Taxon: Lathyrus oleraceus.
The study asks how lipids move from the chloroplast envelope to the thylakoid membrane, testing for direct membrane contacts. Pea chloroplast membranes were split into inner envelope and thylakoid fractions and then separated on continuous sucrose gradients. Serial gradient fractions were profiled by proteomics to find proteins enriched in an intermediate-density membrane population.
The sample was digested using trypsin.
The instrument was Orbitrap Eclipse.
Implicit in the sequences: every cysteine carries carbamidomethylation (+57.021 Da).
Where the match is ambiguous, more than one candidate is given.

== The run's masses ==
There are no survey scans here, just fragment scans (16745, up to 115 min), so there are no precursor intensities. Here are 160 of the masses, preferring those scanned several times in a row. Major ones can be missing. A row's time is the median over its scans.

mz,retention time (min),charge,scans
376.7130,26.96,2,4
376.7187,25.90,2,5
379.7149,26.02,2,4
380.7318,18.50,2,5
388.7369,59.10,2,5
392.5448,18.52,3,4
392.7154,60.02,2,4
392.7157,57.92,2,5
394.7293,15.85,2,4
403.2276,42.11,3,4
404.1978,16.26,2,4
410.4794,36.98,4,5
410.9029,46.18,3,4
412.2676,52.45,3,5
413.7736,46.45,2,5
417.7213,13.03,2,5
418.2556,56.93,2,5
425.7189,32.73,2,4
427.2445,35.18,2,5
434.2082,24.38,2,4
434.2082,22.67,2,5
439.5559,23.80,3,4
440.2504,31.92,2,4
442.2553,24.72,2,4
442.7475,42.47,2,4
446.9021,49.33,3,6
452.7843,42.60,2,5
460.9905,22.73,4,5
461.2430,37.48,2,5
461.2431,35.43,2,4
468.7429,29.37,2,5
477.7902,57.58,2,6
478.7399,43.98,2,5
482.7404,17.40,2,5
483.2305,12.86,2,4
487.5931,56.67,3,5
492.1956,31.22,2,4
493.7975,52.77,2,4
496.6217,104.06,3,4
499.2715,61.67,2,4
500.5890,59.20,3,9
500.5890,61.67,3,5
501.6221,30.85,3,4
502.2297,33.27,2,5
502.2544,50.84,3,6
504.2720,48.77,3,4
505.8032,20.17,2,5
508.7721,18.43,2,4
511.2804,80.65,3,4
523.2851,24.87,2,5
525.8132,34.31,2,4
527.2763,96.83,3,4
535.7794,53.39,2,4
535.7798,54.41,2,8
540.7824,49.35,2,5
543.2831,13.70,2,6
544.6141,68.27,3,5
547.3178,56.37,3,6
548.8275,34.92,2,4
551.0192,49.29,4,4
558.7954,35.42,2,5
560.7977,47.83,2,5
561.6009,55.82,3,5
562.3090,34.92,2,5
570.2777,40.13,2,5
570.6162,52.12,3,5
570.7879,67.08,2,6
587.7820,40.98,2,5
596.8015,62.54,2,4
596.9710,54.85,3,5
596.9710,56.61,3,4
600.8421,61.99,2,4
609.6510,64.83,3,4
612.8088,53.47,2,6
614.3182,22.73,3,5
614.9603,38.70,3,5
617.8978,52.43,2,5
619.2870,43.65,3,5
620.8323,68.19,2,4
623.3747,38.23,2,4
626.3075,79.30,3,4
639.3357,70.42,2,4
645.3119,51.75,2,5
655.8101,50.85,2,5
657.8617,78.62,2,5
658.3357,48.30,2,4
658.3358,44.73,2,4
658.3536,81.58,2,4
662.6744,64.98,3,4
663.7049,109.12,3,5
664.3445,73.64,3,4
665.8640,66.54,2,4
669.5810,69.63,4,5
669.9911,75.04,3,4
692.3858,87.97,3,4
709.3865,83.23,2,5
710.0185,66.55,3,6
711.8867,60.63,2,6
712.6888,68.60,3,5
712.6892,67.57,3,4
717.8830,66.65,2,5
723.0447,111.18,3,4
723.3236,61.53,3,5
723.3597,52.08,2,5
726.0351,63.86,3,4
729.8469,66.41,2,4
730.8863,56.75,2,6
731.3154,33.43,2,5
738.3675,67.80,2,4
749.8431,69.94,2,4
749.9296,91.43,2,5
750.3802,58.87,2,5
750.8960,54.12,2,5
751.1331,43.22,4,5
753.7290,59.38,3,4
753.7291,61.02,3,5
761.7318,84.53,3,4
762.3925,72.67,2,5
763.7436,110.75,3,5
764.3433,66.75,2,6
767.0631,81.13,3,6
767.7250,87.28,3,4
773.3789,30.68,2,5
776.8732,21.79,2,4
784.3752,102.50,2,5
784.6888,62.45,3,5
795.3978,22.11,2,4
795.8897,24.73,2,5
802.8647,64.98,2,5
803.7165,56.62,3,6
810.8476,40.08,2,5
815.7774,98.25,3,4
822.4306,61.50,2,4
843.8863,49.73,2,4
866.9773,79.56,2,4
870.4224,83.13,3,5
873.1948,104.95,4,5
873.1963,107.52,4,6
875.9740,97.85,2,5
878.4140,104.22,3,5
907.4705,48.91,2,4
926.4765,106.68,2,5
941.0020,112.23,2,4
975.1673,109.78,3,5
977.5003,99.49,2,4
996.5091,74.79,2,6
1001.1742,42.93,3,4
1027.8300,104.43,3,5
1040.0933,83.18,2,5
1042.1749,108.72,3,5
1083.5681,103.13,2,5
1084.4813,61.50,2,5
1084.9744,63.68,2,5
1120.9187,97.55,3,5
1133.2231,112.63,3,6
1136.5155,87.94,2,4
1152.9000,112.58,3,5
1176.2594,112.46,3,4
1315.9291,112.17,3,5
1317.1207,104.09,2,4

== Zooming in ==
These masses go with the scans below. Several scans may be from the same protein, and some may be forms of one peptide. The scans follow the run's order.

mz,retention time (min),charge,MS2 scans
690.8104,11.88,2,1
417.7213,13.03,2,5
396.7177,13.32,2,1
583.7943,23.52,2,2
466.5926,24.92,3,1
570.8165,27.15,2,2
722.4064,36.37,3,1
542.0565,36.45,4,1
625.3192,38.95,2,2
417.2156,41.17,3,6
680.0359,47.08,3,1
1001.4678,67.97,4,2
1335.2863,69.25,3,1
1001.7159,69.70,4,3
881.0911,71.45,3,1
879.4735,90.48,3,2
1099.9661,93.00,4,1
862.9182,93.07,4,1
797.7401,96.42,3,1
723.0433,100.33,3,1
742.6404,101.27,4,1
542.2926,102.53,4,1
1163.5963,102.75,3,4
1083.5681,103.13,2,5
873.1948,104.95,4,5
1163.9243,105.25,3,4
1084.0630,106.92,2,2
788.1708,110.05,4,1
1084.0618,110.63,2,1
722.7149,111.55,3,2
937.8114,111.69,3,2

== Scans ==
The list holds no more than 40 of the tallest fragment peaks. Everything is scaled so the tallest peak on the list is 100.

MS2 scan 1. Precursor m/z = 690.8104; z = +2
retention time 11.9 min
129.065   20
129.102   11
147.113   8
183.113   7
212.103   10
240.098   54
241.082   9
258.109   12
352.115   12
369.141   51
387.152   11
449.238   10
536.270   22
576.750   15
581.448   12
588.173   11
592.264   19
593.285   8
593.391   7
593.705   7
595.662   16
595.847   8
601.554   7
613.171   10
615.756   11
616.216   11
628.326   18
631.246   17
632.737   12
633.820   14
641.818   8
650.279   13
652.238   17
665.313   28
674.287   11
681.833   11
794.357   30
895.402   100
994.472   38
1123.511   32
First choice: EQEVTEESNTSK [high, 99%]
From: Inner membrane protein PPF-1, chloroplastic (PPF-1, Q9FY06)
Peak identities:
895.402,y8
240.098,b2-H2O
369.141,b3-H2O
994.472,y9
1123.511,y10
794.357,y7
665.313,y6
536.270,y5
258.109,b2
387.152,b3
129.102,y1-H2O
449.238,y4
241.082,b2-NH3
147.113,y1

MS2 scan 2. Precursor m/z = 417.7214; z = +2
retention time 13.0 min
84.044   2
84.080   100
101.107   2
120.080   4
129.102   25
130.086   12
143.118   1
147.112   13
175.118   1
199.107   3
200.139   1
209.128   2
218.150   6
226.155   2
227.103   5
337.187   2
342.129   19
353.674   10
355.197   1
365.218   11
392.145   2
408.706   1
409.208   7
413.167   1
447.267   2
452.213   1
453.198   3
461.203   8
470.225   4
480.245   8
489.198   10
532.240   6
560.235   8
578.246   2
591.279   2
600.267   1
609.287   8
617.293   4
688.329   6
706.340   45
First choice: KPEDFAK [high, 99%]
From: Chlorophyll a-b binding protein, chloroplastic (KIW84_013191, A0A9D5GXR9)
Peak identities:
84.080,immonium K-NH3
706.340,y6
129.102,y1-H2O
342.129,int. PED
147.112,y1
130.086,y1-NH3
365.218,y3
353.674,y6(2+)
489.198,int. PEDF
480.245,y4
560.235,int. PEDFA
609.287,y5
409.208,precursor-NH3(2+)
688.329,b6
218.150,y2
227.103,b4-NH3(2+)
617.293,b5
120.080,immonium F
470.225,b4
453.198,b4-NH3
226.155,b2
392.145,int. EDF
101.107,a1
337.187,b3-H2O
209.128,b2-NH3
591.279,y5-H2O
84.044,immonium E-H2O
600.267,b5-NH3
200.139,y2-H2O
355.197,b3
452.213,b4-H2O

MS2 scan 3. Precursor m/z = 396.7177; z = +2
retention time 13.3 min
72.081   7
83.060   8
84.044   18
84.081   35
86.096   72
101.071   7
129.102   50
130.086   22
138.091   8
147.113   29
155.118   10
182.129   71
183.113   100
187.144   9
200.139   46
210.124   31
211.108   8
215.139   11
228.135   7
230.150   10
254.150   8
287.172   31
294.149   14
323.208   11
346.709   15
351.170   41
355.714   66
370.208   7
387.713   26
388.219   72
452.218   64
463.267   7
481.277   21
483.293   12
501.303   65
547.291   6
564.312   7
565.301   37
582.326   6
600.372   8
First choice: QVLTGM[Oxidation]K [high, 99%]
From: peptidylprolyl isomerase (KIW84_054677, A0A9D5AEU5)
Peak identities:
86.096,immonium L/I
388.219,y4-CH4SO
501.303,y5-CH4SO
452.218,y4
129.102,y1-H2O
200.139,a2
351.170,y3
565.301,y5
84.081,immonium K-NH3
287.172,y3-CH4SO
210.124,b2-H2O
147.113,y1
387.713,precursor-H2O(2+)
130.086,y1-NH3
481.277,b5-H2O
84.044,immonium Q-NH3
294.149,y2
323.208,b3-H2O
215.139,int. LT
230.150,y2-CH4SO
187.144,int. LT-CO
600.372,y6-CH4SO
211.108,b2-NH3
72.081,immonium V
101.071,a1
228.135,b2
547.291,y5-H2O
582.326,b6-CH4SO

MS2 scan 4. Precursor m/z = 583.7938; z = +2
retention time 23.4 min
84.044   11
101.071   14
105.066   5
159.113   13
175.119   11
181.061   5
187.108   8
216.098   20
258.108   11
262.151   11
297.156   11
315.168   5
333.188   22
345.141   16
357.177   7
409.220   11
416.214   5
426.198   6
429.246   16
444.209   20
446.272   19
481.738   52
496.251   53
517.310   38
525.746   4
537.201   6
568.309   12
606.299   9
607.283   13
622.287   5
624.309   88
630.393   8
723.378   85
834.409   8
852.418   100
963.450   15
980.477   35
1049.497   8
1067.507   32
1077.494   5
First choice: VSQEVQSFSR [high, 99%]
From: Inner membrane protein PPF-1, chloroplastic (PPF-1, Q9FY06)
Peak identities:
852.418,y7
624.309,y5
723.378,y6
496.251,y4
481.738,y8-H2O(2+)
980.477,y8
1067.507,y9
216.098,int. SQ
444.209,b4
345.141,int. SQE
963.450,y8-NH3
101.071,immonium Q
159.113,a2
607.283,y5-NH3
84.044,immonium E-H2O
262.151,y2
409.220,y3
175.119,y1
297.156,b3-H2O
258.108,int. QE
606.299,y5-H2O
1049.497,y9-H2O
187.108,b2
834.409,y7-H2O
357.177,int. QEV
426.198,b4-H2O
416.214,a4
315.168,b3
525.746,y9-NH3(2+)

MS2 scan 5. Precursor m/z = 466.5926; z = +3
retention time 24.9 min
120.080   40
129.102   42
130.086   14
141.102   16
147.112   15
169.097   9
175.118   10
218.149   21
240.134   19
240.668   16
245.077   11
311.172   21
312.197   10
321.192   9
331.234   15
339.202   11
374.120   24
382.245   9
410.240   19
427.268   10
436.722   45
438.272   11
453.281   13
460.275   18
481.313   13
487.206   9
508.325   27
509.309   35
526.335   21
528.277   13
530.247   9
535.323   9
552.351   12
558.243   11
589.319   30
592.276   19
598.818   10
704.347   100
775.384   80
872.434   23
First choice: QKVVAPAN[Deamidated]EELAK [high, 98%]
From: Chlorophyll a-b binding protein, chloroplastic (KIW84_013191, A0A9D5GXR9)
Peak identities:
704.347,y6
775.384,y7
436.722,y8(2+)
129.102,y1-H2O
120.080,b2-H2O(2+)
509.309,b5-NH3
589.319,y5
508.325,b5-H2O
374.120,int. N[Deamidated]EE
872.434,y8
526.335,b5
218.149,y2
240.134,b2-NH3
460.275,y4
141.102,int. AP-CO
331.234,y3
147.112,y1
130.086,y1-NH3
339.202,b3-NH3
438.272,b4-NH3
245.077,int. N[Deamidated]E
312.197,b6(2+)
487.206,int. N[Deamidated]EEL
169.097,int. AP

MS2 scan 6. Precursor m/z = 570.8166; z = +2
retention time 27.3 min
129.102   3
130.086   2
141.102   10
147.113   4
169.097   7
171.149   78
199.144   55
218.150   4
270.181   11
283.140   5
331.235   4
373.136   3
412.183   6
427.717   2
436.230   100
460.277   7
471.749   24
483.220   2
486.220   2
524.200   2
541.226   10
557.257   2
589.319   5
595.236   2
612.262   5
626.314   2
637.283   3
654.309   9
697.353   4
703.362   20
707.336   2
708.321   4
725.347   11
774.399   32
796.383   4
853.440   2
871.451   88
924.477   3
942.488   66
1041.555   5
Against scan 5, this peptide measures about 257.14 Da lighter. The peaks in common include scan 5's y1, y2, y3, y4 and y5.
First choice: VVAPANEELAK [high, 99%]
From: Chlorophyll a-b binding protein, chloroplastic (KIW84_013191, A0A9D5GXR9)
Peak identities:
436.230,y8(2+)
871.451,y8
171.149,a2
942.488,y9
199.144,b2
774.399,y7
471.749,y9(2+)
703.362,y6
270.181,b3
541.226,int. PANEE
141.102,int. AP-CO
654.309,int. PANEEL
169.097,int. AP
460.277,y4
412.183,int. PANE
589.319,y5
283.140,int. PAN
1041.555,y10
147.113,y1
331.235,y3
218.150,y2
924.477,y9-H2O
129.102,y1-H2O
373.136,int. NEE
427.717,y8-NH3(2+)
130.086,y1-NH3
486.220,int. NEEL
853.440,y8-H2O

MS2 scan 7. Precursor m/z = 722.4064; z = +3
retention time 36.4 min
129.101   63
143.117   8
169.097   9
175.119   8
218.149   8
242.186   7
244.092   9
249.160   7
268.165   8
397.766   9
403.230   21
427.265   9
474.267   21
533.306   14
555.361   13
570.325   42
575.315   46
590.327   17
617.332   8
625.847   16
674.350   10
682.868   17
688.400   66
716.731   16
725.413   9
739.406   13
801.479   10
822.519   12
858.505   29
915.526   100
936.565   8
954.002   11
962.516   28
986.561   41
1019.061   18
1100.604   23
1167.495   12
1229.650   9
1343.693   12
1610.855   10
First choice: KLGGAKPAVNENAGGIITAGQAK [high, 99%]
From: Inner membrane protein PPF-1, chloroplastic (PPF-1, Q9FY06)
Peak identities:
915.526,y10
688.400,y7
129.101,y1-H2O
575.315,y6
986.561,y11
858.505,y9
962.516,y21(2+)
1100.604,y12
403.230,y4
474.267,y5
1019.061,y22(2+)
590.327,b12(2+)
682.868,b15(2+)
625.847,b13(2+)
716.731,precursor-NH3(3+)
533.306,b11(2+)
555.361,b6
739.406,b16(2+)
822.519,b9
1343.693,y14
954.002,y21-NH3(2+)
674.350,b15-NH3(2+)
801.479,y8
1610.855,y17
244.092,int. NE
427.265,b5
169.097,int. PA
1229.650,y13
268.165,int. PAV
617.332,b13-NH3(2+)
936.565,b10
218.149,y2
242.186,b2

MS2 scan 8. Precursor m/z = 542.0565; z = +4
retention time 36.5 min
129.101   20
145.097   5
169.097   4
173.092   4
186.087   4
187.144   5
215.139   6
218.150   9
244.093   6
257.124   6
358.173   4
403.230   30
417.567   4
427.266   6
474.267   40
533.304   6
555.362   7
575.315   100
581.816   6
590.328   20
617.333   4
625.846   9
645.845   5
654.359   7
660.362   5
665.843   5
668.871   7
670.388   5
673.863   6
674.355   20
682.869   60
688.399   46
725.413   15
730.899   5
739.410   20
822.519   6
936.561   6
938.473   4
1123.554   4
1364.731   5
The same neutral mass as scan 7, at another charge and at about the same time. Recurring here: scan 7's b13(2+), b15(2+), b16(2+), y2, y4, y5, y6 and y7.
First choice: KLGGAKPAVNENAGGIITAGQAK [high, 99%]
From: Inner membrane protein PPF-1, chloroplastic (PPF-1, Q9FY06)
Peak identities:
575.315,y6
682.869,b15(2+)
688.399,y7
474.267,y5
403.230,y4
129.101,y1-H2O
590.328,b12(2+)
674.355,b15-NH3(2+)
739.410,b16(2+)
625.846,b13(2+)
218.150,y2
555.362,b6
654.359,b14(2+)
533.304,b11(2+)
673.863,b15-H2O(2+)
427.266,b5
822.519,b9
257.124,int. AGQ
215.139,int. IT
244.093,int. NE
581.816,b12-NH3(2+)
936.561,b10
670.388,y7-H2O
145.097,int. TA-CO
730.899,b16-NH3(2+)
187.144,int. IT-CO
645.845,b14-NH3(2+)
1364.731,b15
173.092,int. TA
417.567,b13(3+)
186.087,int. NA
617.333,b13-NH3(2+)
169.097,int. PA
358.173,int. TAGQ

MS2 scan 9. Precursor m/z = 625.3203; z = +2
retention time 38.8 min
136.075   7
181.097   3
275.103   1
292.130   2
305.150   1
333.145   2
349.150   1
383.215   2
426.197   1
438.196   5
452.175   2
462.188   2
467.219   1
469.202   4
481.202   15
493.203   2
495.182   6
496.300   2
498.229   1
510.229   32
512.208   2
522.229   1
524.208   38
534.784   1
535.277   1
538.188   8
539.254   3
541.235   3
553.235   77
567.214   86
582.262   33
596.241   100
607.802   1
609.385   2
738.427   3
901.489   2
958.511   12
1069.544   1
First choice: YQGYELIHAR [fairly high, 90%]
From: Chlorophyll a-b binding protein, chloroplastic (KIW84_013191, A0A9D5GXR9)
Peak identities:
958.511,y8
136.075,immonium Y
738.427,y6
609.385,y5
292.130,b2
383.215,y3
496.300,y4
901.489,y7
534.784,y9-H2O(2+)
349.150,b3
535.277,y9-NH3(2+)
275.103,b2-NH3
1069.544,y9-NH3

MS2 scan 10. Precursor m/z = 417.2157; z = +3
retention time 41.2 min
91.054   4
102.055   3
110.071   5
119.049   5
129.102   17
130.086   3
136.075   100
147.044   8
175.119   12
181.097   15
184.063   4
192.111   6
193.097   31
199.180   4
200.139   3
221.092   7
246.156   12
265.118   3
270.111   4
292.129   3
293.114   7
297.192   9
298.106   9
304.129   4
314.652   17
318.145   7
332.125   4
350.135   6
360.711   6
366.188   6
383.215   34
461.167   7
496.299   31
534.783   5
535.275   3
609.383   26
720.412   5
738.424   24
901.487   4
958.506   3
Same neutral mass as scan 9, at another charge, but 2 min later. Shared peaks include scan 9's b2, y3, y4, y5, y6, y7 and y8.
First choice: YQGYELIHAR [high, 99%]
From: Chlorophyll a-b binding protein, chloroplastic (KIW84_013191, A0A9D5GXR9)
Peak identities:
136.075,immonium Y
383.215,y3
496.299,y4
193.097,int. GY-CO
609.383,y5
738.424,y6
175.119,y1
246.156,y2
221.092,int. GY
293.114,int. YE
192.111,y3(2+)
350.135,int. GYE
366.188,y3-NH3
360.711,y6-H2O(2+)
110.071,immonium H
720.412,y6-H2O
534.783,y9-H2O(2+)
332.125,b3-NH3
901.487,y7
265.118,int. YE-CO
102.055,immonium E
535.275,y9-NH3(2+)
292.129,b2
958.506,y8

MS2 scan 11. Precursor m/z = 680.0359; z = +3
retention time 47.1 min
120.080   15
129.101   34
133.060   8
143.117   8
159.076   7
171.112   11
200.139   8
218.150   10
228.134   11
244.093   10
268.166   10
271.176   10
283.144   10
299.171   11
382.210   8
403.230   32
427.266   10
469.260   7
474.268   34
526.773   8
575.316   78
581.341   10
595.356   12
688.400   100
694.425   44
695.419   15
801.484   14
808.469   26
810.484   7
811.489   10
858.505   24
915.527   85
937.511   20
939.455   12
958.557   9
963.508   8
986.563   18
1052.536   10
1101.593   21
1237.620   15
Against scan 8, the neutral mass is about 127.11 Da lighter. Recurring here: scan 8's y2, y4, y5, y6 and y7. Moved by the same mass, divided by the ion's charge: that scan's b12(2+) to 526.773 (b11(2+) here), b15 to 1237.620 (b14 here).
First choice: LGGAKPAVNEN[Deamidated]AGGIITAGQAK [high, 99%]
From: Inner membrane protein PPF-1, chloroplastic (PPF-1, Q9FY06)
Peak identities:
688.400,y7
915.527,y10
575.316,y6
694.425,b8
129.101,y1-H2O
474.268,y5
403.230,y4
808.469,b9
858.505,y9
1101.593,y12
937.511,b10
986.563,y11
1237.620,b14
801.484,y8
595.356,b7
299.171,b4
171.112,b2
228.134,b3
244.093,int. NE
271.176,a4
218.150,y2
427.266,b5
1052.536,b11
268.166,int. PAV
526.773,b11(2+)
143.117,a2
200.139,a3
382.210,int. PAVN
469.260,b10(2+)

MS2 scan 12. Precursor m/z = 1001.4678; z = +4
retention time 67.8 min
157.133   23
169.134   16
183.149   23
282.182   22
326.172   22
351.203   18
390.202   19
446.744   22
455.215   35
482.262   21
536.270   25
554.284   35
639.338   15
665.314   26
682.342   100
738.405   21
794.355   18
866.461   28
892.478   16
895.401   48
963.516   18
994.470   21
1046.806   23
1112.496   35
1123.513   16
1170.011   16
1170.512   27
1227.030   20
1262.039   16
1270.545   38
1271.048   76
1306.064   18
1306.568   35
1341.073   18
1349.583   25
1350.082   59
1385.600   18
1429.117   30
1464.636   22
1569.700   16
Relative to scan 1, the neutral mass is about 2622.24 Da heavier. Shared peaks include scan 1's y5, y6, y7, y8, y9 and y10.
First choice: ALPVEEVQPLASASASNDGSDVENNKEQEVTEESNTSK [fairly high, 90%]
From: Inner membrane protein PPF-1, chloroplastic (PPF-1, Q9FY06)
Peak identities:
682.342,int. PVEEVQ
1271.048,y23(2+)+i
1350.082,y25(2+)+i
895.401,y8
1270.545,y23(2+)
1306.568,y24(2+)+i
1112.496,y20(2+)
554.284,int. PVEEV
455.215,int. PVEE
866.461,b8
1170.512,y21(2+)+i
665.314,y6
1349.583,y25(2+)
536.270,y5
157.133,a2
282.182,b3
326.172,int. PVE
994.470,y9
738.405,b7
1227.030,y22(2+)
963.516,b9
1306.064,y24(2+)
1341.073,y25-NH3(2+)
794.355,y7
1123.513,y10
1262.039,y23-NH3(2+)
1170.011,y21(2+)
639.338,b6

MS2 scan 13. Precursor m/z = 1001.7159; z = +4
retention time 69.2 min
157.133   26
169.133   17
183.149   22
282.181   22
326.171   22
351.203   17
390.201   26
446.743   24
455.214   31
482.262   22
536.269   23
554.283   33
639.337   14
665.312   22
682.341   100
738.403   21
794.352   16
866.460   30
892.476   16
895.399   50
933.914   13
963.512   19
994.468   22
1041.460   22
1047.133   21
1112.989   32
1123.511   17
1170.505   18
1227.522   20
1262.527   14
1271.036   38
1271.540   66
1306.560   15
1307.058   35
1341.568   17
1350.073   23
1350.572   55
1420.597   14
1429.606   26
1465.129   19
First choice: ALPVEEVQPLASASASNDGSDVEN[Deamidated]NKEQEVTEESNTSK [low, 40%] or ALPVEEVQPLASASASNDGSDVENN[Deamidated]KEQEVTEESNTSK [very low, 35%] or ALPVEEVQPLASASASNDGSDVENNKEQ[Deamidated]EVTEESNTSK [very low, 15%]
Too few site-determining ions to place the modification firmly.
From: Inner membrane protein PPF-1, chloroplastic (PPF-1, Q9FY06)
Peak identities (top candidate):
682.341,int. PVEEVQ
1271.540,y23(2+)+i
1350.572,y25(2+)+i
895.399,y8
1271.036,y23(2+)
1307.058,y24(2+)+i
554.283,int. PVEEV
1112.989,y20(2+)
455.214,int. PVEE
866.460,b8
157.133,a2
536.269,y5
1350.073,y25(2+)
326.171,int. PVE
665.312,y6
282.181,b3
994.468,y9
738.403,b7
1227.522,y22(2+)
963.512,b9
1170.505,y21(2+)
1341.568,y25-NH3(2+)
1123.511,y10
794.352,y7
1306.560,y24(2+)
639.337,b6
1262.527,y23-NH3(2+)
1420.597,y27-NH3(2+)
933.914,y16(2+)

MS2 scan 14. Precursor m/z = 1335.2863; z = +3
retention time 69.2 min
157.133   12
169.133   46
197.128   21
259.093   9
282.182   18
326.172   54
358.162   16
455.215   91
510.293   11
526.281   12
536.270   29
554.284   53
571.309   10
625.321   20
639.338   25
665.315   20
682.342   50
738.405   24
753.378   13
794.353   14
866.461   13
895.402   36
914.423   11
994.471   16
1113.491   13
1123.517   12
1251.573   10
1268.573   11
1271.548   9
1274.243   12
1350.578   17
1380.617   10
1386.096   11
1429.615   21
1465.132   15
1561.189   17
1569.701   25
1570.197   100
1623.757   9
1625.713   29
First choice: ALPVEEVQPLASASASNDGSDVENN[Deamidated]KEQEVTEESNTSK [low, 40%] or ALPVEEVQPLASASASNDGSDVEN[Deamidated]NKEQEVTEESNTSK [very low, 20%] or ALPVEEVQPLASASASN[Deamidated]DGSDVENNKEQEVTEESNTSK [very low, 20%]
Too few site-determining ions to place the modification firmly.
From: Inner membrane protein PPF-1, chloroplastic (PPF-1, Q9FY06)
Peak identities (top candidate):
455.215,int. PVEE
326.172,int. PVE
554.284,int. PVEEV
682.342,int. PVEEVQ
895.402,y8
536.270,y5
1569.701,y30(2+)
639.338,b6
738.405,b7
665.315,y6
282.182,b3
1561.189,y30-NH3(2+)
994.471,y9
358.162,int. VEE
794.353,y7
866.461,b8
157.133,a2
1123.517,y10
510.293,b5
1251.573,y11
1380.617,y12

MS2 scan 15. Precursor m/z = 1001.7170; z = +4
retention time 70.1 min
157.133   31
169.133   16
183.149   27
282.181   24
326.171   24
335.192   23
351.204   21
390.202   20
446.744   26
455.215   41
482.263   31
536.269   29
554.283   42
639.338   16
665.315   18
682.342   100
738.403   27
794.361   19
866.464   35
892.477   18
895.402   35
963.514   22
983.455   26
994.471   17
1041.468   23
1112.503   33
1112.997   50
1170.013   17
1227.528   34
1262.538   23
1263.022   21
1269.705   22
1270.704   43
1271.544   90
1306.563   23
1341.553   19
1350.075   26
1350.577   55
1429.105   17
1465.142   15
First choice: ALPVEEVQPLASASASN[Deamidated]DGSDVENNKEQEVTEESNTSK [very low, 30%] or ALPVEEVQPLASASASNDGSDVENN[Deamidated]KEQEVTEESNTSK [very low, 25%] or ALPVEEVQPLASASASNDGSDVEN[Deamidated]NKEQEVTEESNTSK [very low, 20%] or ALPVEEVQPLASASASNDGSDVENNKEQ[Deamidated]EVTEESNTSK [very low, 10%]
Too few site-determining ions to place the modification firmly.
From: Inner membrane protein PPF-1, chloroplastic (PPF-1, Q9FY06)
Peak identities (top candidate):
682.342,int. PVEEVQ
1350.577,y25(2+)+i
1112.997,y20(2+)+i
554.283,int. PVEEV
455.215,int. PVEE
895.402,y8
866.464,b8
1227.528,y22(2+)
1112.503,y20(2+)
157.133,a2
536.269,y5
738.403,b7
1350.075,y25(2+)
326.171,int. PVE
282.181,b3
1306.563,y24(2+)
335.192,y3
1262.538,y23-NH3(2+)
963.514,b9
794.361,y7
1341.553,y25-NH3(2+)
665.315,y6
1170.013,y21(2+)
994.471,y9
1429.105,y27(2+)
639.338,b6

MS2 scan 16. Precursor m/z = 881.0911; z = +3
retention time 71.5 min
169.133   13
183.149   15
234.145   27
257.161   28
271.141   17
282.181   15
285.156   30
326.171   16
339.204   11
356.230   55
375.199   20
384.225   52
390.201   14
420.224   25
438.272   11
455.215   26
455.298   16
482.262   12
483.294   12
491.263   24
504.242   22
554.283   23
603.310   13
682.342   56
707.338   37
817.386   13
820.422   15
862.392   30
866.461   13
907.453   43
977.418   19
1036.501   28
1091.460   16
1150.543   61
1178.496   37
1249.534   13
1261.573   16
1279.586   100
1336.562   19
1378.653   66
First choice: ALPVEEVQPLASASASNDGSDVENNK [fairly high, 90%]
From: Inner membrane protein PPF-1, chloroplastic (PPF-1, Q9FY06)
Peak identities:
682.342,int. PVEEVQ
1178.496,y11
862.392,y8
455.215,int. PVEE
554.283,int. PVEEV
504.242,y4
375.199,y3
977.418,y9
1336.562,y13
326.171,int. PVE
1091.460,y10
282.181,b3
1249.534,y12
866.461,b8
603.310,y5
438.272,int. VQPL
339.204,int. QPL

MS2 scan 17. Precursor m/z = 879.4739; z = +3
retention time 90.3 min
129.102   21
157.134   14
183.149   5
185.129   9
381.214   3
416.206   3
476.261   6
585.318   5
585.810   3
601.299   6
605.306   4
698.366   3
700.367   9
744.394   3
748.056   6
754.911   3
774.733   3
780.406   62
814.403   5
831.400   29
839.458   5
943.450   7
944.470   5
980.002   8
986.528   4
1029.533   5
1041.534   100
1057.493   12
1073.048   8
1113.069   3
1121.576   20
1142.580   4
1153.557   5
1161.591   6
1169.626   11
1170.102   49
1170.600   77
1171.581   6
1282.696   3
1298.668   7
First choice: ALIPPSVGYVNENLKPIPEEFGPR [high, 99%]
From: peptidylprolyl isomerase (KIW84_054677, A0A9D5AEU5)
Peak identities:
1041.534,y9
1170.600,y21(2+)+i
780.406,y21(3+)
1170.102,y21(2+)
831.400,y7
1121.576,y20(2+)
157.134,a2
1169.626,y10
185.129,b2
1073.048,y19(2+)
980.002,y17(2+)
1161.591,y21-NH3(2+)
476.261,y4
601.299,int. PPSVGY
1029.533,y18(2+)
585.318,y10(2+)
944.470,y8
605.306,y5
416.206,y7(2+)
381.214,int. PPSV
1113.069,y20-NH3(2+)

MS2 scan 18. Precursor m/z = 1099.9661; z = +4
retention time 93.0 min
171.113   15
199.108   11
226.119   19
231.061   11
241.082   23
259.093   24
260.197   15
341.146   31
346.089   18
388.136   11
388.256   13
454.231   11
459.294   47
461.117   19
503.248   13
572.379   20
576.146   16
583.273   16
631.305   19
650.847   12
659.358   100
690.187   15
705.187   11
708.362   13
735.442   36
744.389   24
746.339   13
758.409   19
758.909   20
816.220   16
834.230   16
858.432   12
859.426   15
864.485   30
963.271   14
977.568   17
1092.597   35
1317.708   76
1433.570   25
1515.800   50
First choice: VSSTQQLNDDDDDVEEDDDDDEEEEPTPQDLEYIAQIK [fairly high, 90%]
From: Ycf3-interacting protein 1 (KIW84_043333, A0A9D4XDN6)
Peak identities:
659.358,y11(2+)
1317.708,y11
1515.800,y13
459.294,y4
735.442,y6
1092.597,y9
341.146,int. PQD
864.485,y7
1433.570,b13
744.389,b7
259.093,int. EE
241.082,int. EE-H2O
572.379,y5
758.909,y13(2+)+i
758.409,y13(2+)
461.117,int. DDDD
631.305,b6
226.119,int. PQ
346.089,int. DDD
977.568,y8
583.273,int. PQDLE
171.113,int. PT-CO
260.197,y2
746.339,int. PQDLEY
388.256,y3
503.248,b5
650.847,y11-NH3(2+)
858.432,b8
231.061,int. DD
388.136,int. EEE
454.231,int. PQDL
199.108,int. PT

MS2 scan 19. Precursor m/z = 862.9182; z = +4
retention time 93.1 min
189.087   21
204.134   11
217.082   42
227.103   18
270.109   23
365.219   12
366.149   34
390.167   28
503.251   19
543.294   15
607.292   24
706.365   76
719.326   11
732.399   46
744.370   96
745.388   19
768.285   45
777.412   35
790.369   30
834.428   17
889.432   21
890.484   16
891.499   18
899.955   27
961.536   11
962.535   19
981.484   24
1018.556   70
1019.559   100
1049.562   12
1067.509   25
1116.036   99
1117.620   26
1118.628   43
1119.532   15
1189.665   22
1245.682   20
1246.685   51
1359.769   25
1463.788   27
First choice: SEIPEYLTGEVPGDYGYDPFGLSKKPEDFAK [fairly high, 90%]
From: Chlorophyll a-b binding protein, chloroplastic (KIW84_013191, A0A9D5GXR9)
Peak identities:
1116.036,y20(2+)
732.399,y13(2+)
217.082,b2
390.167,int. PEY
899.955,y16(2+)
1463.788,y13
1067.509,y19(2+)
981.484,y17(2+)
270.109,int. PGD
189.087,a2
962.535,y8
503.251,int. IPEY
1049.562,y9
365.219,y3
719.326,b6

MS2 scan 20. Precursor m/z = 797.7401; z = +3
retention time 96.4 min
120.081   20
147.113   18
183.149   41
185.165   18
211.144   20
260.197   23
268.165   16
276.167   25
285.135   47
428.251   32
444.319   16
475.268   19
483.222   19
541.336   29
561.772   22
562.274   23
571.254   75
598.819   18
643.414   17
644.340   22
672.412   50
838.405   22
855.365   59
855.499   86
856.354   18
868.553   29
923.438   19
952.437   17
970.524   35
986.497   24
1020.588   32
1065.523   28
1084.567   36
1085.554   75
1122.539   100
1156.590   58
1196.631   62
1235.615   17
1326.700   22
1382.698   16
First choice: FHPGGPFDPLGLAN[Deamidated]DPDQAAILK [fairly high, 95%]
From: Chlorophyll a-b binding protein, chloroplastic (KIW84_013191, A0A9D5GXR9)
Peak identities:
1122.539,b11
855.499,y8
1085.554,y10
571.254,int. PGGPFD
1156.590,y11
285.135,b2
183.149,int. PL-CO
970.524,y9
428.251,y8(2+)
1065.523,b10
562.274,b11(2+)+i
260.197,y2
561.772,b11(2+)
1326.700,y13
211.144,int. PL
120.081,immonium F
483.222,int. PDQAA
147.113,y1
643.414,y6
1235.615,b12
952.437,b9
268.165,int. PLG
444.319,y4

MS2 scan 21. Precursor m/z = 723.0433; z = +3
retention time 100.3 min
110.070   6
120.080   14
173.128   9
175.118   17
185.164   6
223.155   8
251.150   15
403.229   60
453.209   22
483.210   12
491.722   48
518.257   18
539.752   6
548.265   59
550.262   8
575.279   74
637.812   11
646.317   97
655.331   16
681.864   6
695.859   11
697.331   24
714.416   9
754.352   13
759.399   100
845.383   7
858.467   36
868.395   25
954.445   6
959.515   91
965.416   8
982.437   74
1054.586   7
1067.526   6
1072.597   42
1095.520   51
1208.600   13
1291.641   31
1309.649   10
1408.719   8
First choice: HLSDPFGNNLLTVIAGN[Deamidated]VER [high, 99%]
From: Chlorophyll a-b binding protein, chloroplastic (KIW84_013191, A0A9D5GXR9)
Peak identities:
759.399,y7
646.317,y6
959.515,y9
982.437,b9
575.279,y5
403.229,y3
548.265,b10(2+)
1095.520,b10
491.722,b9(2+)
1072.597,y10
858.467,y8
1291.641,b12-H2O
868.395,b8
697.331,b6
453.209,b4
518.257,y4
175.118,y1
655.331,b12(2+)
251.150,b2
120.080,immonium F
1208.600,b11
754.352,b7
483.210,b9-NH3(2+)
695.859,b13-H2O(2+)
1309.649,b12
965.416,b9-NH3
550.262,b5
1408.719,b13
223.155,a2
1054.586,y10-H2O
539.752,b10-NH3(2+)
110.070,immonium H
1067.526,a10
954.445,a9

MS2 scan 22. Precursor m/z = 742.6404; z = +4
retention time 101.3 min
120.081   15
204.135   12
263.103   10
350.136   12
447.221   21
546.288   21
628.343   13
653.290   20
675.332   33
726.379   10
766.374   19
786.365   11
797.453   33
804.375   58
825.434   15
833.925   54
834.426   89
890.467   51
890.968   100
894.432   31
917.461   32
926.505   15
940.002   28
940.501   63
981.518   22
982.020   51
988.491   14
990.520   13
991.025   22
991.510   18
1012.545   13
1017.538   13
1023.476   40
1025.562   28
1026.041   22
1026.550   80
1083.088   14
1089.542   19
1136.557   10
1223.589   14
First choice: RLLGIEDLDGPTRDDLVTALEEVNEGK [high, 99%]
From: Ycf3-interacting protein 1 (KIW84_043333, A0A9D4XDN6)
Peak identities:
890.968,b16(2+)+i
834.426,b15(2+)+i
940.501,b17(2+)+i
804.375,y7
833.925,b15(2+)
982.020,b18-NH3(2+)
890.467,b16(2+)
797.453,b7
675.332,y6
917.461,y8
940.002,b17(2+)
1025.562,b9
981.518,b18-H2O(2+)
991.025,b18(2+)+i
1026.041,b19(2+)
447.221,y4
546.288,y5
1089.542,y10
766.374,y14(2+)
988.491,y9
1017.538,b19-NH3(2+)
990.520,b18(2+)
204.135,y2
786.365,y7-H2O
Likely also present: FDSLEQLDEFSR [z=2] - b2 263.103, b3 350.136, y5 653.290, y7 894.432, y8 1023.476, y9 1136.557, y10 1223.589

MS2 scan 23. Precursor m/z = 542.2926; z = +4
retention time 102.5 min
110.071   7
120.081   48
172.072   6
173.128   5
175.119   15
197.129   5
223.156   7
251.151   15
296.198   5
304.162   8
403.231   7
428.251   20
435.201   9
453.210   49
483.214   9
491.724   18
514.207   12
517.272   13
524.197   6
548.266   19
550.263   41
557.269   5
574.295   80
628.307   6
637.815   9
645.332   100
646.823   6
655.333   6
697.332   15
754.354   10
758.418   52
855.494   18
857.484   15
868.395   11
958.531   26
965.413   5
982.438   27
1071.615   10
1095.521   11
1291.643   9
Compared with scan 21, this peptide measures about 0.97 Da lighter. The peaks in common include scan 21's b8, b9, b9(2+), b10, b10(2+), b12(2+), y1 and y3. Shifted by that mass: scan 21's y7 to 758.418, y8 to 857.484, y9 to 958.531, y10 to 1071.615.
First choice: HLSDPFGNNLLTVIAGNVER [fairly high, 90%]
From: Chlorophyll a-b binding protein, chloroplastic (KIW84_013191, A0A9D5GXR9)
Peak identities:
645.332,y6
574.295,y5
758.418,y7
453.210,b4
120.081,immonium F
550.263,b5
982.438,b9
958.531,y9
548.266,b10(2+)
491.724,b9(2+)
175.119,y1
697.332,b6
857.484,y8
251.151,b2
517.272,y4
1095.521,b10
868.395,b8
1071.615,y10
754.354,b7
483.214,b9-NH3(2+)
435.201,b4-H2O
1291.643,b12-H2O
304.162,y2
110.071,immonium H
403.231,y3
223.156,a2
646.823,b12-NH3(2+)
655.333,b12(2+)
172.072,int. GN
628.307,y6-NH3
965.413,b9-NH3
557.269,y5-NH3

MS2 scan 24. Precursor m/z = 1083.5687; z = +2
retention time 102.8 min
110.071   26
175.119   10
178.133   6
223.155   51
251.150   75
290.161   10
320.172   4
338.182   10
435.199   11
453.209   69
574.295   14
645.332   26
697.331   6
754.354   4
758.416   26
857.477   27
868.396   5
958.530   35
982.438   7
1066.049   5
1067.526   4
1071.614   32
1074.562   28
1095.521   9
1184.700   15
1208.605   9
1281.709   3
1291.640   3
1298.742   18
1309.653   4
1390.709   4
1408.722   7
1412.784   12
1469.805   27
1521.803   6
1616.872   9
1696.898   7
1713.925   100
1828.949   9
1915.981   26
The same neutral mass as scan 23, in a different charge state and at about the same time. Recurring here: scan 23's b10, y1, y5, y6, y7, y8, y9 and y10.
First choice: HLSDPFGNNLLTVIAGNVER [high, 99%]
From: Chlorophyll a-b binding protein, chloroplastic (KIW84_013191, A0A9D5GXR9)
Peak identities:
1713.925,y16
251.150,b2
453.209,b4
223.155,a2
958.530,y9
1071.614,y10
1074.562,precursor-H2O(2+)
857.477,y8
1469.805,y14
110.071,immonium H
1915.981,y18
645.332,y6
758.416,y7
1298.742,y12
1184.700,y11
574.295,y5
1412.784,y13
435.199,b4-H2O
175.119,y1
338.182,b3
1828.949,y17
1095.521,b10
1208.605,b11
1616.872,y15
1408.722,b13
982.438,b9
1696.898,y16-NH3
1521.803,b14
697.331,b6
868.396,b8
1309.653,b12
754.354,b7
1390.709,b13-H2O
1067.526,a10
320.172,b3-H2O
1291.640,b12-H2O
1281.709,y12-NH3

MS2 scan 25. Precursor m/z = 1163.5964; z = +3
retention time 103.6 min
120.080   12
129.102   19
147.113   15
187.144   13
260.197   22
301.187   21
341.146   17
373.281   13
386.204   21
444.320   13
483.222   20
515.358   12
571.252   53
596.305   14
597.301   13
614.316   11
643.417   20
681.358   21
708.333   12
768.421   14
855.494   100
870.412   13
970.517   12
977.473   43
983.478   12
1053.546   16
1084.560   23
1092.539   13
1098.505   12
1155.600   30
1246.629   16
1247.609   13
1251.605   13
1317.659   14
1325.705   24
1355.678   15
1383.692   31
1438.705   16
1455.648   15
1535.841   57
Compared with scan 20, the neutral mass is about 1097.57 Da heavier. Recurring here: scan 20's y1, y2, y4, y6, y8 and y9.
First choice: ITNGLDLEDKFHPGGPFDPLGLANDPDQAAILK [high, 99%]
From: Chlorophyll a-b binding protein, chloroplastic (KIW84_013191, A0A9D5GXR9)
Peak identities:
855.494,y8
1535.841,y15
571.252,int. PGGPFD
977.473,b18(2+)
1383.692,b12
1155.600,y11
1325.705,y13
1084.560,y10
260.197,y2
301.187,a3
386.204,b4
483.222,int. PDQAA
643.417,y6
129.102,y1-H2O
341.146,int. PDQ
1053.546,y21(2+)
1246.629,b11
147.113,y1
1317.659,b25(2+)
596.305,b6-H2O
768.421,y15(2+)
373.281,y3
187.144,y3(2+)
1251.605,b24-NH3(2+)
444.320,y4
515.358,y5
970.517,y9
120.080,immonium F
614.316,b6

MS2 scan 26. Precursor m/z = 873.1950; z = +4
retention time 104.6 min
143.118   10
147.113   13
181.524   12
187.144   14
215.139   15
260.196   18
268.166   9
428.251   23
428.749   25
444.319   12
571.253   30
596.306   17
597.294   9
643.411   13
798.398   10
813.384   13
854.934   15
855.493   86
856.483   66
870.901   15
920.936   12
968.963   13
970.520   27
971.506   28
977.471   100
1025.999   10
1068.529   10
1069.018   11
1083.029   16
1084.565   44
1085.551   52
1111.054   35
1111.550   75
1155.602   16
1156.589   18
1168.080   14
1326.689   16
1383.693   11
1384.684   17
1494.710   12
Against scan 25, the neutral mass is about 0.98 Da heavier. Shared peaks include that scan's b18(2+), y1, y2, y3(2+), y4, y6, y8 and y9. Shifted by that mass: scan 25's y10 to 1085.551, y11 to 1156.589, y13 to 1326.689.
First choice: ITNGLDLEDKFHPGGPFDPLGLAN[Deamidated]DPDQAAILK [medium, 65%]
From: Chlorophyll a-b binding protein, chloroplastic (KIW84_013191, A0A9D5GXR9), if the peptide is right
Peak identities:
977.471,b18(2+)
855.493,y8
1111.550,b21(2+)+i
1085.551,y10
1111.054,b21(2+)
571.253,int. PGGPFD
970.520,y9
428.749,y8(2+)+i
428.251,y8(2+)
260.196,y2
1156.589,y11
596.306,b6-H2O
1326.689,y13
215.139,b2
187.144,y3(2+)
968.963,b18-NH3(2+)
643.411,y6
147.113,y1
444.319,y4
1383.693,b12
1025.999,b19(2+)
1068.529,y10-NH3
268.166,int. PLG
597.294,b6-NH3

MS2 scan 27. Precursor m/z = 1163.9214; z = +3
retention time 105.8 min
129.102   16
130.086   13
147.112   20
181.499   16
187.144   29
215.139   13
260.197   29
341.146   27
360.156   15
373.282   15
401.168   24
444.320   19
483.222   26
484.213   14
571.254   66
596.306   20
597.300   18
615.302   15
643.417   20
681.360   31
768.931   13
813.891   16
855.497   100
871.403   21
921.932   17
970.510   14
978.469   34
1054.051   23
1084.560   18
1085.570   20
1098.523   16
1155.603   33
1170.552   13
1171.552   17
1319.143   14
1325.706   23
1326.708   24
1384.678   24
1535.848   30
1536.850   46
Compared with scan 25, the neutral mass is about 0.98 Da heavier. The peaks in common include that scan's y4, y6, y8, y9, y10, y11, y13 and y15. Shifted by that mass: that scan's b6 to 615.302, b12 to 1384.678.
First choice: ITN[Deamidated]GLDLEDKFHPGGPFDPLGLANDPDQAAILK [medium, 80%]
From: Chlorophyll a-b binding protein, chloroplastic (KIW84_013191, A0A9D5GXR9), if the peptide is right
Peak identities:
855.497,y8
571.254,int. PGGPFD
1536.850,y15+i
1155.603,y11
1535.848,y15
187.144,y3(2+)
260.197,y2
341.146,int. PDQ
483.222,int. PDQAA
401.168,int. N[Deamidated]GLD
1384.678,b12
1326.708,y13+i
1325.706,y13
643.417,y6
596.306,int. PDQAAI
147.112,y1
1085.570,y10+i
444.320,y4
1084.560,y10
129.102,y1-H2O
360.156,int. PFD
615.302,b6
373.282,y3
970.510,y9
215.139,b2
130.086,y1-NH3

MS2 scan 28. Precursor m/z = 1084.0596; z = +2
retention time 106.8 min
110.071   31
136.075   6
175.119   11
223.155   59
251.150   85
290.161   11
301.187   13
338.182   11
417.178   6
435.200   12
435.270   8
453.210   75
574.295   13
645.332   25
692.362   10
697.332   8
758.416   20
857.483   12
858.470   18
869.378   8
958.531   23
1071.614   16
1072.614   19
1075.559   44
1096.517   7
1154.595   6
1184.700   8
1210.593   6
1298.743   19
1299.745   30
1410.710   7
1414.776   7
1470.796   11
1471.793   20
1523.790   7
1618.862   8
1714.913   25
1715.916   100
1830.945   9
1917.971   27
The same neutral mass as scan 21, in a different charge state, but 6 min later. A modification may sit on another residue here, which would move the fragments between the two sites. The peaks in common include that scan's b2, b4, b6 and y1.
First choice: HLSDPFGN[Deamidated]NLLTVIAGNVER [fairly high, 90%] or HLSDPFGNN[Deamidated]LLTVIAGNVER [very low, 5%]
Too few site-determining ions to place the modification firmly.
From: Chlorophyll a-b binding protein, chloroplastic (KIW84_013191, A0A9D5GXR9)
Peak identities (top candidate):
251.150,b2
453.210,b4
223.155,a2
110.071,immonium H
1299.745,y12+i
1714.913,y16
645.332,y6
958.531,y9
758.416,y7
1471.793,y14+i
1298.743,y12
1072.614,y10+i
1071.614,y10
574.295,y5
857.483,y8
435.200,b4-H2O
1470.796,y14
338.182,b3
175.119,y1
869.378,b8
697.332,b6
1184.700,y11
417.178,int. DPFG

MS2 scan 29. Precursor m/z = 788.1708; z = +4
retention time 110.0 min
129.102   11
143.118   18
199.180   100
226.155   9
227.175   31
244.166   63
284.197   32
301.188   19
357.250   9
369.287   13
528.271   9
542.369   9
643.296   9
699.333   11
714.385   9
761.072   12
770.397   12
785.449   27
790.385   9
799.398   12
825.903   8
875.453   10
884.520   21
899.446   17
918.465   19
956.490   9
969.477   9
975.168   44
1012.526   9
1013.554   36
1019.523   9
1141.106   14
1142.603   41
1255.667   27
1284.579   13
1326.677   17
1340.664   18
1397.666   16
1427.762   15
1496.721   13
First choice: LLGIEDLDGPTRDDLVTALEEVNEGKIPK [high, 99%]
From: Ycf3-interacting protein 1 (KIW84_043333, A0A9D4XDN6)
Peak identities:
199.180,a2
244.166,y2
975.168,y27(3+)
1142.603,y10
1013.554,y9
284.197,b3
227.175,b2
785.449,y7
884.520,y8
918.465,y25(3+)
1427.762,y13
1141.106,y21(2+)
761.072,y21(3+)
129.102,y1-H2O
875.453,y24(3+)
357.250,y3
542.369,y5
226.155,y2-H2O
714.385,y13(2+)

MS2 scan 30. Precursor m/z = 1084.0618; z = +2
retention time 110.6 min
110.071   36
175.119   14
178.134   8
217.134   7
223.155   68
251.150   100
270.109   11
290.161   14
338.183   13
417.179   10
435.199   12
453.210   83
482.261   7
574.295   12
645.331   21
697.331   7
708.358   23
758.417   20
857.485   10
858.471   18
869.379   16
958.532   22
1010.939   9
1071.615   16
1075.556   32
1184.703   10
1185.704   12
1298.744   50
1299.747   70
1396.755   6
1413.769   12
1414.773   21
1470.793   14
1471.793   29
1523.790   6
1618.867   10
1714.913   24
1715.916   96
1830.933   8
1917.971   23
Same neutral mass as scan 21, in a different charge state, but 10 min later. A modification may sit on another residue here, which would move the fragments between the two sites. The peaks in common include scan 21's b2, b4, b6 and y1.
First choice: HLSDPFGN[Deamidated]NLLTVIAGNVER [fairly high, 95%]
From: Chlorophyll a-b binding protein, chloroplastic (KIW84_013191, A0A9D5GXR9)
Peak identities:
251.150,b2
453.210,b4
1299.747,y12+i
223.155,a2
1298.744,y12
110.071,immonium H
1075.556,precursor-NH3(2+)
1714.913,y16
958.532,y9
645.331,y6
1414.773,y13+i
758.417,y7
869.379,b8
1071.615,y10
1470.793,y14
175.119,y1
338.183,b3
435.199,b4-H2O
574.295,y5
1413.769,y13
1185.704,y11+i
857.485,y8
417.179,int. DPFG
1184.703,y11
697.331,b6
1396.755,y13-NH3

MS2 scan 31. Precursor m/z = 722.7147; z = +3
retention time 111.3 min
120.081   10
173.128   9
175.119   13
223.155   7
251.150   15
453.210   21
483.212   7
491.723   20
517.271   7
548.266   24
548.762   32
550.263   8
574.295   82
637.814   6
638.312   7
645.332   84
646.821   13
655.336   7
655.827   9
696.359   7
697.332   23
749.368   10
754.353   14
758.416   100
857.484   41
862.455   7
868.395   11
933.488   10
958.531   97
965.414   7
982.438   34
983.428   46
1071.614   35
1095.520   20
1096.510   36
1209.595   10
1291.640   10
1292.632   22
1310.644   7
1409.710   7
The same neutral mass as scan 24, at another charge, but 9 min later. Shared peaks include scan 24's b10, y1, y5, y6, y7, y8, y9 and y10.
First choice: HLSDPFGNNLLTVIAGNVER [high, 99%]
From: Chlorophyll a-b binding protein, chloroplastic (KIW84_013191, A0A9D5GXR9)
Peak identities:
758.416,y7
958.531,y9
645.332,y6
574.295,y5
857.484,y8
1071.614,y10
982.438,b9
548.266,b10(2+)
697.332,b6
1292.632,b12-NH3
453.210,b4
491.723,b9(2+)
1095.520,b10
251.150,b2
754.353,b7
175.119,y1
646.821,b12-NH3(2+)
868.395,b8
120.081,immonium F
1291.640,b12-H2O
550.263,b5
517.271,y4
965.414,b9-NH3
696.359,b13-NH3(2+)
483.212,b9-NH3(2+)
655.336,b12(2+)
223.155,a2

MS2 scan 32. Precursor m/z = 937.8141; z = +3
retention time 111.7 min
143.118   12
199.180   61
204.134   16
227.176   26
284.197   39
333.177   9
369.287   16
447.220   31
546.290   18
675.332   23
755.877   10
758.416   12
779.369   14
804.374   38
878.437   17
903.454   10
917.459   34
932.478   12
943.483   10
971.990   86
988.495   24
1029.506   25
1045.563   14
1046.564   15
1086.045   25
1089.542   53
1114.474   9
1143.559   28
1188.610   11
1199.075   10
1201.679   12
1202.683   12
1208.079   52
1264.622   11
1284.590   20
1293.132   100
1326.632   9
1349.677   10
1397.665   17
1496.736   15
Against scan 22, the neutral mass is about 156.11 Da lighter. Recurring here: scan 22's y2, y4, y5, y6, y7, y8, y9 and y10. Shifted by that mass, divided by the ion's charge: scan 22's b15(2+) to 755.877 (b14(2+) here).
First choice: LLGIEDLDGPTRDDLVTALEEVNEGK [high, 99%]
From: Ycf3-interacting protein 1 (KIW84_043333, A0A9D4XDN6)
Peak identities:
1293.132,y24(2+)
971.990,y18(2+)
199.180,a2
1089.542,y10
1208.079,y22(2+)
284.197,b3
804.374,y7
917.459,y8
447.220,y4
1143.559,y21(2+)
227.176,b2
1029.506,y19(2+)
1086.045,y20(2+)
988.495,y9
675.332,y6
546.290,y5
204.134,y2
1188.610,y11
1264.622,y23(2+)
1349.677,y25(2+)
755.877,b14(2+)
1199.075,y22-H2O(2+)
943.483,y17(2+)
333.177,y3

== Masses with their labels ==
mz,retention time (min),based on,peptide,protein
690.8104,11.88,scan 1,EQEVTEESNTSK,PPF-1
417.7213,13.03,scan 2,KPEDFAK,"Chlorophyll a-b binding protein, chloroplastic (A0A9D5GXR9)"
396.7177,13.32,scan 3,QVLTGM[Oxidation]K,peptidylprolyl isomerase (A0A9D5AEU5)
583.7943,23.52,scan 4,VSQEVQSFSR,PPF-1
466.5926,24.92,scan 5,QKVVAPAN[Deamidated]EELAK,"Chlorophyll a-b binding protein, chloroplastic (A0A9D5GXR9)"
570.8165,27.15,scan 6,VVAPANEELAK,"Chlorophyll a-b binding protein, chloroplastic (A0A9D5GXR9)"
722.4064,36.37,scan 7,KLGGAKPAVNENAGGIITAGQAK,PPF-1
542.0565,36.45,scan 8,KLGGAKPAVNENAGGIITAGQAK,PPF-1
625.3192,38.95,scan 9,YQGYELIHAR,"Chlorophyll a-b binding protein, chloroplastic (A0A9D5GXR9)"
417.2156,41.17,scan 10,YQGYELIHAR,"Chlorophyll a-b binding protein, chloroplastic (A0A9D5GXR9)"
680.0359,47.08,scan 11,LGGAKPAVNEN[Deamidated]AGGIITAGQAK,PPF-1
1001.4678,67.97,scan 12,ALPVEEVQPLASASASNDGSDVENNKEQEVTEESNTSK,PPF-1
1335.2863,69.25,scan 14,ALPVEEVQPLASASASNDGSDVENN[Deamidated]KEQEVTEESNTSK (site uncertain),PPF-1
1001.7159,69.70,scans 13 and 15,ALPVEEVQPLASASASNDGSDVEN[Deamidated]NKEQEVTEESNTSK (site uncertain),PPF-1
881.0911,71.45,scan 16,ALPVEEVQPLASASASNDGSDVENNK,PPF-1
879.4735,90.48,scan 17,ALIPPSVGYVNENLKPIPEEFGPR,peptidylprolyl isomerase (A0A9D5AEU5)
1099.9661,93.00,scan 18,VSSTQQLNDDDDDVEEDDDDDEEEEPTPQDLEYIAQIK,Ycf3-interacting protein 1 (A0A9D4XDN6)
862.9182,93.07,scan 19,SEIPEYLTGEVPGDYGYDPFGLSKKPEDFAK,"Chlorophyll a-b binding protein, chloroplastic (A0A9D5GXR9)"
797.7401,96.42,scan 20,FHPGGPFDPLGLAN[Deamidated]DPDQAAILK,"Chlorophyll a-b binding protein, chloroplastic (A0A9D5GXR9)"
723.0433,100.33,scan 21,HLSDPFGNNLLTVIAGN[Deamidated]VER,"Chlorophyll a-b binding protein, chloroplastic (A0A9D5GXR9)"
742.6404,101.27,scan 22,RLLGIEDLDGPTRDDLVTALEEVNEGK,Ycf3-interacting protein 1 (A0A9D4XDN6)
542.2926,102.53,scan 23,HLSDPFGNNLLTVIAGNVER,"Chlorophyll a-b binding protein, chloroplastic (A0A9D5GXR9)"
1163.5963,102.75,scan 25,ITNGLDLEDKFHPGGPFDPLGLANDPDQAAILK,"Chlorophyll a-b binding protein, chloroplastic (A0A9D5GXR9)"
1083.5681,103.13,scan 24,HLSDPFGNNLLTVIAGNVER,"Chlorophyll a-b binding protein, chloroplastic (A0A9D5GXR9)"
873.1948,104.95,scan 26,ITNGLDLEDKFHPGGPFDPLGLAN[Deamidated]DPDQAAILK (uncertain),"Chlorophyll a-b binding protein, chloroplastic (A0A9D5GXR9), if the peptide is right"
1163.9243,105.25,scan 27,ITN[Deamidated]GLDLEDKFHPGGPFDPLGLANDPDQAAILK (uncertain),"Chlorophyll a-b binding protein, chloroplastic (A0A9D5GXR9), if the peptide is right"
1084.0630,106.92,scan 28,HLSDPFGN[Deamidated]NLLTVIAGNVER (site uncertain),"Chlorophyll a-b binding protein, chloroplastic (A0A9D5GXR9)"
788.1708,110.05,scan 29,LLGIEDLDGPTRDDLVTALEEVNEGKIPK,Ycf3-interacting protein 1 (A0A9D4XDN6)
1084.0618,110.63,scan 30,HLSDPFGN[Deamidated]NLLTVIAGNVER,"Chlorophyll a-b binding protein, chloroplastic (A0A9D5GXR9)"
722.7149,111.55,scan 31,HLSDPFGNNLLTVIAGNVER,"Chlorophyll a-b binding protein, chloroplastic (A0A9D5GXR9)"
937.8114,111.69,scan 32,LLGIEDLDGPTRDDLVTALEEVNEGK,Ycf3-interacting protein 1 (A0A9D4XDN6)

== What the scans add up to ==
- Scans 1, 4, 7, 8, 11, 12, 13, 14, 15 and 16: 6 peptides of Inner membrane protein PPF-1, chloroplastic (PPF-1, Q9FY06). These scans cover residues 332-354 and 382-429 of its 442 residues.
- Scans 2, 5, 6, 9, 10, 19, 20, 21, 23, 24, 25, 28, 30 and 31: 8 peptides of Chlorophyll a-b binding protein, chloroplastic (KIW84_013191, A0A9D5GXR9). These scans cover residues 57-69, 87-127, 198-230 and 265-284 of its 288 residues. Scans 26 and 27 may belong here too.
- Scans 3 and 17: 2 peptides of peptidylprolyl isomerase (KIW84_054677, A0A9D5AEU5). These scans cover residues 149-155 and 162-185 of its 215 residues.
- Scans 18, 22, 29 and 32: 4 peptides of Ycf3-interacting protein 1 (KIW84_043333, A0A9D4XDN6). These scans cover residues 75-112 and 145-174 of its 277 residues.